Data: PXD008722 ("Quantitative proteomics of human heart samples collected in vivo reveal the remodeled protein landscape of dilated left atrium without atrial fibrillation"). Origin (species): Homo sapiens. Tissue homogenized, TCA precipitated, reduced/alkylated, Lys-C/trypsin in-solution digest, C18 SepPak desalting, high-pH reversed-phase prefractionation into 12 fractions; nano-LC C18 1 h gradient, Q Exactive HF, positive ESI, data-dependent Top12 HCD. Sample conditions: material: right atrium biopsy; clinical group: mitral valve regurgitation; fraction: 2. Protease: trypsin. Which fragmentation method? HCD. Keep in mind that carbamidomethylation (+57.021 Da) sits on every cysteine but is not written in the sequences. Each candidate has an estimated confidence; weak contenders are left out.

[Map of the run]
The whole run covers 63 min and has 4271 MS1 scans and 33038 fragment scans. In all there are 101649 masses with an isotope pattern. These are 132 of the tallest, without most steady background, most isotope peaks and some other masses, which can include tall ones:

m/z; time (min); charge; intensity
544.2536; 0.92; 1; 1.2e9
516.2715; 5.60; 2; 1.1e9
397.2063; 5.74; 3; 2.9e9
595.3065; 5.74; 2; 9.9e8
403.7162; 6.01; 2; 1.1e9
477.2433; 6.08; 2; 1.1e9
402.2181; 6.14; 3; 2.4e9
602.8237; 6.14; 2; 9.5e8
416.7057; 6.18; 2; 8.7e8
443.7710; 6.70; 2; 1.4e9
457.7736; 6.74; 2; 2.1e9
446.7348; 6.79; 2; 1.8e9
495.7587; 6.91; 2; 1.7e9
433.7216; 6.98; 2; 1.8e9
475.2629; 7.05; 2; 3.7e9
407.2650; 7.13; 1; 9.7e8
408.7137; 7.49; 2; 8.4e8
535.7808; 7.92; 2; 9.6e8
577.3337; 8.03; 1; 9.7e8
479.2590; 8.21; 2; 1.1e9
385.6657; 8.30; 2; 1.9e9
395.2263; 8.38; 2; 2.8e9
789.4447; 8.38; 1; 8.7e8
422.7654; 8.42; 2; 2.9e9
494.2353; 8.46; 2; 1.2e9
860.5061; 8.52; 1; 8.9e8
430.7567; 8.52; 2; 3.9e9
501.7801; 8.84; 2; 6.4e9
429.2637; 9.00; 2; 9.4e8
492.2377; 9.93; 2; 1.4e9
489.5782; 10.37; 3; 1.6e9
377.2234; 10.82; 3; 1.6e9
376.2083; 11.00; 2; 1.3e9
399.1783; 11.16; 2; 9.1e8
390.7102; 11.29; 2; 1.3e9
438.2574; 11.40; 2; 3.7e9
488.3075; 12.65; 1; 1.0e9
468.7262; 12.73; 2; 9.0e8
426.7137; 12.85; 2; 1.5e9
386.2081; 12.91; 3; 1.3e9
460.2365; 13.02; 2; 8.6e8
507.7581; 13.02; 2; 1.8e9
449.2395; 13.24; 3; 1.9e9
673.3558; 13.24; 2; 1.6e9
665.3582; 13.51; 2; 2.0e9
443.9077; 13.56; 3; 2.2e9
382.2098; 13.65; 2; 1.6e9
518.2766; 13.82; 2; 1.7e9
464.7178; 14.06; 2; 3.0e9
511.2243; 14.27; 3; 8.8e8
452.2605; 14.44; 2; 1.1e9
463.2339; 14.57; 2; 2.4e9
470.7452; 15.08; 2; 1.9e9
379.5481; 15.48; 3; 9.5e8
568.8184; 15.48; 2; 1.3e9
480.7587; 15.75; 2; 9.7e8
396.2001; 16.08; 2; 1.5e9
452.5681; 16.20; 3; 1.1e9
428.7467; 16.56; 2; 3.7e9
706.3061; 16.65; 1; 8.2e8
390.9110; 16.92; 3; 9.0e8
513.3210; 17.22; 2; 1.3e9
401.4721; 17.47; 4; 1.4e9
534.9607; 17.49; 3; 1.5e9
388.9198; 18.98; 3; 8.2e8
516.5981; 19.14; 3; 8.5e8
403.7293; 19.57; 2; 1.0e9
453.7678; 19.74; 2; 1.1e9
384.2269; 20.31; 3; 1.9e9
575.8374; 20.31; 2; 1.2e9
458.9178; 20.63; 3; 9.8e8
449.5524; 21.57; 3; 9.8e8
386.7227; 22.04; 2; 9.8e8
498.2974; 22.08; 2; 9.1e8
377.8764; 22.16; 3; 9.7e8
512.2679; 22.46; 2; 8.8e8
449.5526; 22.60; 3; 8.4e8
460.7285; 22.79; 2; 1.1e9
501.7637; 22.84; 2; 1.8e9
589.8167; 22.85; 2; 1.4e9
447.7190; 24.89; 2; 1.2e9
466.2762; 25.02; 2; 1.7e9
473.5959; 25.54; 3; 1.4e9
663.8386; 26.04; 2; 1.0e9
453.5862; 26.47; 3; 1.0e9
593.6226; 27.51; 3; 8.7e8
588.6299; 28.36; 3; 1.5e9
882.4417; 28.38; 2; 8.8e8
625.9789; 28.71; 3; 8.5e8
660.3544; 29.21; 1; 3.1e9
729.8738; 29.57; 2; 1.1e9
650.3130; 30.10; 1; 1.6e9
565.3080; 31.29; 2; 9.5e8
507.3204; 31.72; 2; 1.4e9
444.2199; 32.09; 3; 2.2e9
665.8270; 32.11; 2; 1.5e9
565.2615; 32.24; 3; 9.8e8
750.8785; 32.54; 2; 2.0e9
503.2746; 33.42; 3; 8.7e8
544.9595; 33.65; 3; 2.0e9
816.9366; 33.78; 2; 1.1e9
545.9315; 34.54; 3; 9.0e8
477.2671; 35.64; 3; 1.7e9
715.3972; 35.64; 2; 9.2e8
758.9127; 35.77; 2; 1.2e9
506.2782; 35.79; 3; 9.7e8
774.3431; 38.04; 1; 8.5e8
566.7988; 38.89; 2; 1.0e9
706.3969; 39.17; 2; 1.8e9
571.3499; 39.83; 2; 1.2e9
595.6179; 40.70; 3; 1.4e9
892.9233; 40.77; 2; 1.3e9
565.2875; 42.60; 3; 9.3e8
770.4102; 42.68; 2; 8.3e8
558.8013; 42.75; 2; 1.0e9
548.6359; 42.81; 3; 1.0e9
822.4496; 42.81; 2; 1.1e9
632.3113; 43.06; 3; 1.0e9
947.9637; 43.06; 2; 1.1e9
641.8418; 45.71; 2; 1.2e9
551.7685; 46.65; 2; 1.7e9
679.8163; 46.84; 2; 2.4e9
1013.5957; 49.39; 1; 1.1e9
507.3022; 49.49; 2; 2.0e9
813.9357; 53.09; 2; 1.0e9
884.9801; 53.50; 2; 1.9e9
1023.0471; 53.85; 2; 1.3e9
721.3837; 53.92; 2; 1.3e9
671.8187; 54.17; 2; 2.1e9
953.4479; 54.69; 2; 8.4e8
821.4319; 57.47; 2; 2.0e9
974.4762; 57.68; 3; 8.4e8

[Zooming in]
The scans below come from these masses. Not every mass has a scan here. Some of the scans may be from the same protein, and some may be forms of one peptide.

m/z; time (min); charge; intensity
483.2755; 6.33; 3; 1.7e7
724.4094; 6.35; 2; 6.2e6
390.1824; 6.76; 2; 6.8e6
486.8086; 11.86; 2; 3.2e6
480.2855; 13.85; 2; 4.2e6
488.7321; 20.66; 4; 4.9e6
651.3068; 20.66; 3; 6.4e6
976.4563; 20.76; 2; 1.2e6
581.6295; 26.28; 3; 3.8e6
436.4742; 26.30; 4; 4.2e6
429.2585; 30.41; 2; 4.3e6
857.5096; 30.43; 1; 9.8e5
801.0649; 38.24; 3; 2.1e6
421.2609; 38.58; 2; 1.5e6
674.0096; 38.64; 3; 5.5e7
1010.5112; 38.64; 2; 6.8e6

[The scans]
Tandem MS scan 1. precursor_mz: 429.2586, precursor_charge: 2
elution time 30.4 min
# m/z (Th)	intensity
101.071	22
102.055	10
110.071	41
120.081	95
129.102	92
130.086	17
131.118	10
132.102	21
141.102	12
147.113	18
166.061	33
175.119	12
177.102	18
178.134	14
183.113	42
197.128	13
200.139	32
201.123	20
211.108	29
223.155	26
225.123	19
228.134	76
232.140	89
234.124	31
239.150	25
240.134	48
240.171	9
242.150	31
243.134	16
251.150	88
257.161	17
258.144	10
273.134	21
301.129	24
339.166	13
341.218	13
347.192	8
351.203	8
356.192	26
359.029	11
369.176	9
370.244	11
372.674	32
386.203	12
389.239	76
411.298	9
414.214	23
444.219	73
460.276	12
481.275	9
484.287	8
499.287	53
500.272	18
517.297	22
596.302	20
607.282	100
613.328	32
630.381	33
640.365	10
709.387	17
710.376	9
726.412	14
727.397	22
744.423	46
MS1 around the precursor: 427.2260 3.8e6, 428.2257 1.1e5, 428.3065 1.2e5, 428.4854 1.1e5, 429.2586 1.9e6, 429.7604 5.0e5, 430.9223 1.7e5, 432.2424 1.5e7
Potential peptides:
1) INLQKEI - probable, 95%
From: Caveolin-1 (CAV1, Q03135) (or a close relative)
Peak identities:
101.071 imm(Q)
102.055 imm(E)
132.102 y1
200.139 a2
211.108 b2-NH3
228.134 b2
243.134 y2-H2O
341.218 b3
356.192 internal NLQ
370.244 internal LQK
386.203 internal QKE
389.239 y3
484.287 internal NLQK
499.287 y4-H2O
500.272 y4-NH3
517.297 y4
630.381 y5
709.387 b6-NH3
726.412 b6
727.397 y6-NH3
744.423 y6

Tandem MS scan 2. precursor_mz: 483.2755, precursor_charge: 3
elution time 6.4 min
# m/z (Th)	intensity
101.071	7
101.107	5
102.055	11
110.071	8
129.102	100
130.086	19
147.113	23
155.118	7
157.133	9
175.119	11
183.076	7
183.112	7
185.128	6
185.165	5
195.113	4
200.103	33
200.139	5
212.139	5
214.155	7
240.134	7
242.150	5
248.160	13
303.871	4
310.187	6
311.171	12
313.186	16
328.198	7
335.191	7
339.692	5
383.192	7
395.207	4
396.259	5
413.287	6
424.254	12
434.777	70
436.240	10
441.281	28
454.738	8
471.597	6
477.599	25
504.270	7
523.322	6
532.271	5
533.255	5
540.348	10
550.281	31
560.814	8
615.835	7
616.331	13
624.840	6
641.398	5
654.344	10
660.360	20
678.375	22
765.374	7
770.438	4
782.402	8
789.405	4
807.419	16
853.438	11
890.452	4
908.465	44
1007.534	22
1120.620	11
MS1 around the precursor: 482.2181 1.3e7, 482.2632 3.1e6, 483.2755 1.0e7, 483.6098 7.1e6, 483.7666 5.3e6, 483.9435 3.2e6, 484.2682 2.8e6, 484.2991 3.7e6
Potential peptides:
1) KAQIVTEKNTSTK - secure, 99%
From: Reticulon-4 (RTN4, Q9NQC3)
Peak identities:
101.071 imm(Q)
101.107 a1
102.055 imm(E)
129.102 y1-H2O
130.086 y1-NH3
147.113 y1
183.112 b2-NH3
200.103 internal AQ
200.139 b2
212.139 b4-H2O++
214.155 internal QI-CO
242.150 internal QI
248.160 y2
310.187 b3-H2O
311.171 b3-NH3
313.186 internal AQI
328.198 b3
335.191 y3
339.692 y6++
395.207 y7-H2O++
413.287 a4
424.254 b4-NH3
436.240 y4
441.281 b4
454.738 y8++
477.599 precursor-NH3+++
504.270 y9++
523.322 b5-NH3
532.271 y5-H2O
533.255 y5-NH3
540.348 b5
550.281 y5
560.814 y10++
615.835 y11-H2O++
616.331 y11-NH3++
624.840 y11++
641.398 b6
660.360 y12++
678.375 y6
770.438 b7
789.405 y7-H2O
807.419 y7
890.452 y8-H2O
908.465 y8
1007.534 y9
1120.620 y10

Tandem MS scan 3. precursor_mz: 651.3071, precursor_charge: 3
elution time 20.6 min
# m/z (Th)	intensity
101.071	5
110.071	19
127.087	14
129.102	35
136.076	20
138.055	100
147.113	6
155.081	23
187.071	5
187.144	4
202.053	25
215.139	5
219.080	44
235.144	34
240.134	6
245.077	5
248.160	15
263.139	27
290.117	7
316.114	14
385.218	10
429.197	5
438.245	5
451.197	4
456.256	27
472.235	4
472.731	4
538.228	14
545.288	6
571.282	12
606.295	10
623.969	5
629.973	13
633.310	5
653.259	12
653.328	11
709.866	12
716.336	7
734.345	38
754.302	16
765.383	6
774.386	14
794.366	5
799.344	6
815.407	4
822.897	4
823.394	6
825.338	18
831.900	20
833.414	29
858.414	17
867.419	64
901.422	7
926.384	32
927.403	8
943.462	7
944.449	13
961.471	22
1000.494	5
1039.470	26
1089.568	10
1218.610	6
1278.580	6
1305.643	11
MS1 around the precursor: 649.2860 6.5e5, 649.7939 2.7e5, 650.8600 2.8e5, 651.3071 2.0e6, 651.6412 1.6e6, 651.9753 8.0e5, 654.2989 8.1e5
Potential peptides:
1) AM[+15.9949]ADELSEKQVYDAHTK - secure, 99%
From: Caveolin-1 (CAV1, Q03135)
Peak identities:
101.071 imm(Q)
110.071 imm(H)
129.102 y1-H2O
136.076 imm(Y)
147.113 y1
155.081 b2-CH4SO
187.071 internal AD
219.080 b2
235.144 internal VY-CO
245.077 internal DE
248.160 y2
263.139 internal VY
290.117 b3
316.114 internal ADE
385.218 y3
429.197 internal ADEL
438.245 y4-H2O
456.256 y4
472.235 y8-H2O++
472.731 y8-NH3++
545.288 y9++
571.282 y5
629.973 precursor-CH4SO+++
653.328 y11++
709.866 y12++
716.336 y6-H2O
734.345 y6
765.383 y13-H2O++
774.386 y13++
799.344 b8-CH4SO
815.407 y7-H2O
822.897 y14-H2O++
823.394 y14-NH3++
831.900 y14++
833.414 y7
858.414 y15-H2O++
867.419 y15++
943.462 y8-H2O
944.449 y8-NH3
961.471 y8
1089.568 y9
1218.610 y10
1305.643 y11

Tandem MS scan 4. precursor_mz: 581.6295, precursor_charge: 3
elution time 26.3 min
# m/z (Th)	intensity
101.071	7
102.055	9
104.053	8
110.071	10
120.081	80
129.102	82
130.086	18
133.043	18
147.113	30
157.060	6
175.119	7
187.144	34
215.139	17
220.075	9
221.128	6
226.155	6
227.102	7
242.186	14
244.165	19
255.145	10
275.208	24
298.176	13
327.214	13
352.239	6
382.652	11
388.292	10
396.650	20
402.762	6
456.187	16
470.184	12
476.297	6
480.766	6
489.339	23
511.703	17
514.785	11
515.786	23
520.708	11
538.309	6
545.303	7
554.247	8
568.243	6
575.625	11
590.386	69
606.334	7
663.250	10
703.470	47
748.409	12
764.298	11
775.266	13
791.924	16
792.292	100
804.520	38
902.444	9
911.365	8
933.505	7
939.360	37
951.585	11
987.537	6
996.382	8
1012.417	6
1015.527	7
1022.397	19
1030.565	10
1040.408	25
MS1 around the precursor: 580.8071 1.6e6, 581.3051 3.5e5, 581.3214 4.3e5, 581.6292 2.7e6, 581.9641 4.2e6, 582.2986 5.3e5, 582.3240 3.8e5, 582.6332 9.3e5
Potential peptides:
1) CSSRDGEFTLTTLKK - secure, 99%
From: PALM2-AKAP2 fusion protein (PALM2AKAP2, Q9Y2D5)
Peak identities:
102.055 imm(E)
120.081 imm(F)
129.102 y1-H2O
130.086 y1-NH3
133.043 a1
147.113 y1
187.144 internal TL-CO
215.139 internal TL
220.075 a2
242.186 internal LK
275.208 y2
352.239 y6++
388.292 y3
396.650 b7++
402.762 y7++
470.184 b8++
476.297 y8++
489.339 y4
511.703 b9-H2O++
520.708 b9++
568.243 b10-H2O++
575.625 precursor-H2O+++
590.386 y5
663.250 b6
703.470 y6
748.409 y13++
764.298 a7
775.266 b7-NH3
791.924 y14++
792.292 b7
804.520 y7
911.365 a8
939.360 b8
951.585 y8
1012.417 a9
1022.397 b9-H2O
1040.408 b9

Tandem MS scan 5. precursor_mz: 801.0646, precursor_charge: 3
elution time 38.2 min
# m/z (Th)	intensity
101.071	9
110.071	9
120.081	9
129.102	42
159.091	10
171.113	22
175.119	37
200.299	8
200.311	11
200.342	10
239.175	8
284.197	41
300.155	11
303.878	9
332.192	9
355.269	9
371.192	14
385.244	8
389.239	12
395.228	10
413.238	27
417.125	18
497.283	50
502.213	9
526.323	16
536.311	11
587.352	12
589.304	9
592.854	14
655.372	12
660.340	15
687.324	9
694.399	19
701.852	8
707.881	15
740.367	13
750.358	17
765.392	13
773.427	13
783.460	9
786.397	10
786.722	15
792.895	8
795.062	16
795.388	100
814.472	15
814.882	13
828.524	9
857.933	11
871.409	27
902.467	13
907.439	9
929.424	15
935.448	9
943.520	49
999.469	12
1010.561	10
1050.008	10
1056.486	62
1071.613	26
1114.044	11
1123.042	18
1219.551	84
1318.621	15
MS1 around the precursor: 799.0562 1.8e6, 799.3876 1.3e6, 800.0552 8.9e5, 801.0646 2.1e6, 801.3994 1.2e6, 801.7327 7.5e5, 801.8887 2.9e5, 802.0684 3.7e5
Potential peptides:
1) RLCQENQWLRDELAGTQQR - secure, 99%
From: Kinesin light chain 4 (KLC4, Q9NSK0)
Peak identities:
101.071 imm(Q)
159.091 imm(W)
175.119 y1
371.192 internal ELAG
589.304 y5
660.340 y6
687.324 b5
750.358 b11++
773.427 y7
795.062 precursor-H2O+++
795.388 precursor-NH3+++
814.882 b12++
857.933 y14++
902.467 y8
929.424 b7
935.448 b15++
1050.008 b17++
1114.044 b18++
1123.042 y18++
Likely also present: VALVYGQMNEPPGAR, 2+, precursor 801.41. Ions: b2 171.113, b3 284.197, y5 497.283, y7 740.367, y8 871.409, y9 999.469, y10 1056.486, y11 1219.551, y12 1318.621

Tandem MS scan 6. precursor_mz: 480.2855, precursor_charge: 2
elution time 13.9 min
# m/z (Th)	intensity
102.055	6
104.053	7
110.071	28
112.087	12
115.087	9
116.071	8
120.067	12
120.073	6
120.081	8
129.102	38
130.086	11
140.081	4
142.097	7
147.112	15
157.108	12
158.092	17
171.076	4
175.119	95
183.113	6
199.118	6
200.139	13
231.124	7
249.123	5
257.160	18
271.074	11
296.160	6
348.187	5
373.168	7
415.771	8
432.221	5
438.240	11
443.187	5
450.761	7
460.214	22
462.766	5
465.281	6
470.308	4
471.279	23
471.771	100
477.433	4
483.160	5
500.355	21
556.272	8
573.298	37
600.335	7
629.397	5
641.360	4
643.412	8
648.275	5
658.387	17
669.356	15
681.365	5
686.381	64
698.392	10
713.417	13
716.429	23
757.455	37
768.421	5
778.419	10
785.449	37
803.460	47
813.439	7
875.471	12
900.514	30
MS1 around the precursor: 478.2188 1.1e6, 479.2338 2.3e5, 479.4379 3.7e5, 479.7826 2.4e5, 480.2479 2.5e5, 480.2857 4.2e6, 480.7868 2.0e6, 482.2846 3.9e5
Potential peptides:
1) RSSELLVR - secure, 99%
From: Kinesin light chain 4 (KLC4, Q9NSK0)
Peak identities:
102.055 imm(E)
112.087 imm(R-NH3)
157.108 y1-H2O
158.092 y1-NH3
175.119 y1
257.160 y2-NH3
432.221 a4
443.187 b4-NH3
460.214 b4
471.279 precursor-H2O++
471.771 precursor-NH3++
500.355 y4
556.272 b5-NH3
573.298 b5
629.397 y5
658.387 a6
669.356 b6-NH3
686.381 b6
716.429 y6
757.455 a7
768.421 b7-NH3
785.449 b7
803.460 y7

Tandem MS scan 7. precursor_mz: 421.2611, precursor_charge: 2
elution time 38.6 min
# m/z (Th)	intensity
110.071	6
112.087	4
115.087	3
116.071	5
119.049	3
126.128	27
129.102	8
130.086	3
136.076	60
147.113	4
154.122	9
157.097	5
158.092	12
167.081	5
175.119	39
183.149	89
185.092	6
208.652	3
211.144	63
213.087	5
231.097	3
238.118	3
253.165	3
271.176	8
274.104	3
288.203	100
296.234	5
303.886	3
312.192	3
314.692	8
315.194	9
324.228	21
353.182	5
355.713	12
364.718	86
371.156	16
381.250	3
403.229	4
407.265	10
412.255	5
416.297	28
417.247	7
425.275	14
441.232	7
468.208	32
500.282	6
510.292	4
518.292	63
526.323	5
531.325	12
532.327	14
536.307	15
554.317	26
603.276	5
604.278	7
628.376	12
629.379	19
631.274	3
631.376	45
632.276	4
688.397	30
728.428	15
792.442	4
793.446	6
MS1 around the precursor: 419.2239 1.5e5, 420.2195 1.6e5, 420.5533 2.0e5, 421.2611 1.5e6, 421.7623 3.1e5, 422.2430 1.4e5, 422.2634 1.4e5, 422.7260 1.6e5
Potential peptides:
1) LPITELR - favoured, 75%
Peak identities:
112.087 imm(R-NH3)
158.092 y1-NH3
175.119 y1
183.149 a2
211.144 b2
213.087 internal TE-H2O
231.097 internal TE
271.176 y2-NH3
288.203 y2
296.234 a3
312.192 internal PIT
324.228 b3
355.713 y6-H2O++
364.718 y6++
407.265 b4-H2O
412.255 precursor-H2O++
417.247 y3
425.275 b4
441.232 internal PITE
500.282 y4-H2O
518.292 y4
526.323 a5
536.307 b5-H2O
554.317 b5
631.376 y5
728.428 y6

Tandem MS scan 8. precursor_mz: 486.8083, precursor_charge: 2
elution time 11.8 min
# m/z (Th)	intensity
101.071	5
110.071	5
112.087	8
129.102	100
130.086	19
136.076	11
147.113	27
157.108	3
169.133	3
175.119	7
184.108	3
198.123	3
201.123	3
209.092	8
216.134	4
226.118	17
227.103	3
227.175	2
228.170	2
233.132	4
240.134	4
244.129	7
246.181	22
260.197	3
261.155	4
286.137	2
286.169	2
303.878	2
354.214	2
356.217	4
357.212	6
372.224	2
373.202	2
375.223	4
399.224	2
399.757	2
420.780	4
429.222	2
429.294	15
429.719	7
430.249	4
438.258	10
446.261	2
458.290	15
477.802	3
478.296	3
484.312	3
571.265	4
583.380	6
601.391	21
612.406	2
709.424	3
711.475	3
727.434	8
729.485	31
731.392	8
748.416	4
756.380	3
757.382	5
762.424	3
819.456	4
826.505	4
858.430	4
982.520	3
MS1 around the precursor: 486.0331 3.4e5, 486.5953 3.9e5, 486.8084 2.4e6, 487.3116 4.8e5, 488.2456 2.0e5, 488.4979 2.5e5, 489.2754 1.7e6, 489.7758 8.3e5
Potential peptides:
1) DKKLLEVK - secure, 99%
From: ATP synthase F(0) complex subunit f, mitochondrial (ATP5MF, P56134)
Peak identities:
129.102 y1-H2O
130.086 y1-NH3
147.113 y1
216.134 a2
226.118 b2-H2O
227.103 b2-NH3
227.175 internal LL
228.170 y2-H2O
244.129 b2
246.181 y2
354.214 b3-H2O
356.217 internal LLE
357.212 y3-H2O
372.224 b3
375.223 y3
420.780 y7-NH3++
429.294 y7++
477.802 precursor-H2O++
478.296 precursor-NH3++
484.312 internal KLLE
583.380 y5-H2O
601.391 y5
709.424 b6-H2O
711.475 y6-H2O
727.434 b6
729.485 y6
826.505 b7

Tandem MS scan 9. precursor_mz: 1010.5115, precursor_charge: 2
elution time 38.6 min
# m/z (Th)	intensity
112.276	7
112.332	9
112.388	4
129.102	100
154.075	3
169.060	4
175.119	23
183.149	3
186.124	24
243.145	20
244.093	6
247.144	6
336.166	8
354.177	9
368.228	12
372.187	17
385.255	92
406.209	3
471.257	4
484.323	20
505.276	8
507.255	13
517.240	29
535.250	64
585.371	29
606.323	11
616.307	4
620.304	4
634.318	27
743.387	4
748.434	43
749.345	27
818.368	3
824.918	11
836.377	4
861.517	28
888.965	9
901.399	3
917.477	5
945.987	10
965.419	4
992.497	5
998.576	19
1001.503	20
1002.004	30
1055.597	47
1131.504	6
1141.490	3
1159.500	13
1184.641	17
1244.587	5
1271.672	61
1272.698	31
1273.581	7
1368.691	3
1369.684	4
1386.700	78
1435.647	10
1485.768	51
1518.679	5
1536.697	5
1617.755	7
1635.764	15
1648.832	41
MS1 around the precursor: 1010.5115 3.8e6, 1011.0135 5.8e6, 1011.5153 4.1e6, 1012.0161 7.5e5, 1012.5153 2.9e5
Potential peptides:
1) [+42.0106]-SGGKYVDSEGHLYTVPIR - secure, 99%
From: Caveolin-1 (CAV1, Q03135)
Peak identities:
169.060 b2-H2O
175.119 y1
186.124 internal GK
243.145 internal GGK
244.093 b3
354.177 b4-H2O
368.228 y3-NH3
372.187 b4
385.255 y3
406.209 internal GGKY
484.323 y4
507.255 a5
517.240 b5-H2O
535.250 b5
585.371 y5
606.323 a6
616.307 b6-H2O
634.318 b6
743.387 y13++
748.434 y6
749.345 b7
818.368 b8-H2O
824.918 y14++
836.377 b8
861.517 y7
888.965 y15++
917.477 y16++
945.987 y17++
965.419 b9
998.576 y8
1001.503 precursor-H2O++
1002.004 precursor-NH3++
1055.597 y9
1131.504 a11
1141.490 b11-H2O
1159.500 b11
1184.641 y10
1271.672 y11
1368.691 y12-H2O
1369.684 y12-NH3
1386.700 y12
1435.647 b13
1485.768 y13
1518.679 b14-H2O
1536.697 b14
1617.755 b15-H2O
1635.764 b15
1648.832 y14

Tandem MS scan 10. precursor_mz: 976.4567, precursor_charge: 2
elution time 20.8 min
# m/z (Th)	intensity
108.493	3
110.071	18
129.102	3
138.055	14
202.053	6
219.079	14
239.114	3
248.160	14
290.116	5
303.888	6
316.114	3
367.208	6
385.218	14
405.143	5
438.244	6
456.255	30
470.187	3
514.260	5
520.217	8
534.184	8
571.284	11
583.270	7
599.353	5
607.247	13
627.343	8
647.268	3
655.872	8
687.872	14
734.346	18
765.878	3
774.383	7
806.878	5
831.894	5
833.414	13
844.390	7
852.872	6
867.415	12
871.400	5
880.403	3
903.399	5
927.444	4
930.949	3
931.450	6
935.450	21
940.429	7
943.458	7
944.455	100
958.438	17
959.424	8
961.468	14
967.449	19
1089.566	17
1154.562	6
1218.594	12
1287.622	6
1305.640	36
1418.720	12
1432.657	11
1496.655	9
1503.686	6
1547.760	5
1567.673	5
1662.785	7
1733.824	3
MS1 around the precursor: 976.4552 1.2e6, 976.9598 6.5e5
The same neutral mass as scan 3, in a different charge state and at about the same time. Recurring here: that scan's y7, y8, y9, y10, y11, y13++, y14++ and y15++.
Potential peptides:
1) AM[+15.9949]ADELSEKQVYDAHTK - secure, 99%
From: Caveolin-1 (CAV1, Q03135)
Peak identities:
110.071 imm(H)
129.102 y1-H2O
219.079 b2
239.114 internal HT
248.160 y2
290.116 b3
316.114 internal ADE
367.208 y3-H2O
385.218 y3
405.143 b4
438.244 y4-H2O
456.255 y4
470.187 b5-CH4SO
534.184 b5
571.284 y5
583.270 b6-CH4SO
647.268 b6
734.346 y6
765.878 y13-NH3++
774.383 y13++
831.894 y14++
833.414 y7
852.872 b15++
867.415 y15++
903.399 b16++
927.444 b9-CH4SO
943.458 y8-H2O
944.455 y8-NH3
961.468 y8
967.449 precursor-H2O++
1089.566 y9
1154.562 b11-CH4SO
1218.594 y10
1287.622 y11-H2O
1305.640 y11
1418.720 y12
1432.657 b13-CH4SO
1496.655 b13
1503.686 b14-CH4SO
1547.760 y13
1567.673 b14
1662.785 y14
1733.824 y15

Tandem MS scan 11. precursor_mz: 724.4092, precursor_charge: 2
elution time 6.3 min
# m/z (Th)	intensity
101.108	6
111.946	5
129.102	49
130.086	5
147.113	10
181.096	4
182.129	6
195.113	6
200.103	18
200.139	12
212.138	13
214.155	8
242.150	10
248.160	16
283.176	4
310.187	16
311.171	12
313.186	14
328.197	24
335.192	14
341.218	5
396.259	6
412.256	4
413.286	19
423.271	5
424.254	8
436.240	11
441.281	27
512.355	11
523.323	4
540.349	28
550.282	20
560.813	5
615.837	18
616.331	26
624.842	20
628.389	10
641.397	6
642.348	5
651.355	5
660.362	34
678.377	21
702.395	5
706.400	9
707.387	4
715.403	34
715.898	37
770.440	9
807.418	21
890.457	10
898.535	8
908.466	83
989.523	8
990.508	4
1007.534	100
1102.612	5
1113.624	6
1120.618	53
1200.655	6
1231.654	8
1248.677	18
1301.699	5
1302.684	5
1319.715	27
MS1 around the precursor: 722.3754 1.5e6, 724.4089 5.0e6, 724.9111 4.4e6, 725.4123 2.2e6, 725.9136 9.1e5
Same neutral mass as scan 2, at another charge and at about the same time. The peaks in common include scan 2's y6, y7, y8, y9, y10, y10++, y11++ and y12++.
Potential peptides:
1) KAQIVTEKNTSTK - secure, 99%
From: Reticulon-4 (RTN4, Q9NQC3)
Peak identities:
101.108 a1
129.102 y1-H2O
130.086 y1-NH3
147.113 y1
182.129 b2-H2O
200.103 internal AQ
200.139 b2
214.155 internal QI-CO
242.150 internal QI
248.160 y2
310.187 b3-H2O
311.171 b3-NH3
313.186 internal AQI
328.197 b3
335.192 y3
341.218 internal QIV
412.256 internal AQIV
413.286 a4
423.271 b4-H2O
424.254 b4-NH3
436.240 y4
441.281 b4
512.355 a5
523.323 b5-NH3
540.349 b5
550.282 y5
560.813 y10++
615.837 y11-H2O++
616.331 y11-NH3++
624.842 y11++
641.397 b6
642.348 b12-H2O++
651.355 b12++
660.362 y12++
678.377 y6
715.403 precursor-H2O++
715.898 precursor-NH3++
770.440 b7
807.418 y7
890.457 y8-H2O
898.535 b8
908.466 y8
989.523 y9-H2O
990.508 y9-NH3
1007.534 y9
1102.612 y10-H2O
1113.624 b10
1120.618 y10
1200.655 b11
1231.654 y11-NH3
1248.677 y11
1301.699 b12
1302.684 y12-NH3
1319.715 y12

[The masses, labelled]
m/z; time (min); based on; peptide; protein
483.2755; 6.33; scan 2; KAQIVTEKNTSTK; RTN4
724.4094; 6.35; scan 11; KAQIVTEKNTSTK; RTN4
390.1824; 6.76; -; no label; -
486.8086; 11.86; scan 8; DKKLLEVK; ATP5MF
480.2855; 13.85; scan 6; RSSELLVR; KLC4
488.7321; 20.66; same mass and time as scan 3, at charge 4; AM[+15.9949]ADELSEKQVYDAHTK; CAV1
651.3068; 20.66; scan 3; AM[+15.9949]ADELSEKQVYDAHTK; CAV1
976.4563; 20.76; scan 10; AM[+15.9949]ADELSEKQVYDAHTK; CAV1
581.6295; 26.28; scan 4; CSSRDGEFTLTTLKK; PALM2AKAP2
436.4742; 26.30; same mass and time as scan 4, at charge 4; CSSRDGEFTLTTLKK; PALM2AKAP2
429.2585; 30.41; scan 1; INLQKEI; CAV1 (or a close relative)
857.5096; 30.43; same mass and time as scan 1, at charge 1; INLQKEI; CAV1 (or a close relative)
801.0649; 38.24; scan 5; RLCQENQWLRDELAGTQQR; KLC4
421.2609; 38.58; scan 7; LPITELR (uncertain); -
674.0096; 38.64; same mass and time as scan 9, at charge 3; [+42.0106]-SGGKYVDSEGHLYTVPIR; CAV1
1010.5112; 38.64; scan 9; [+42.0106]-SGGKYVDSEGHLYTVPIR; CAV1

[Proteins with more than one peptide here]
- Scans 1, 3, 9 and 10: 3 peptides of Caveolin-1 (CAV1, Q03135). These scans cover residues 2-19, 31-47 and 172-178 of its 178 residues. 1 of the peptides could also come from a close relative.
- Scans 5 and 6: 2 peptides of Kinesin light chain 4 (KLC4, Q9NSK0). These scans cover residues 111-129 and 564-571 of its 619 residues.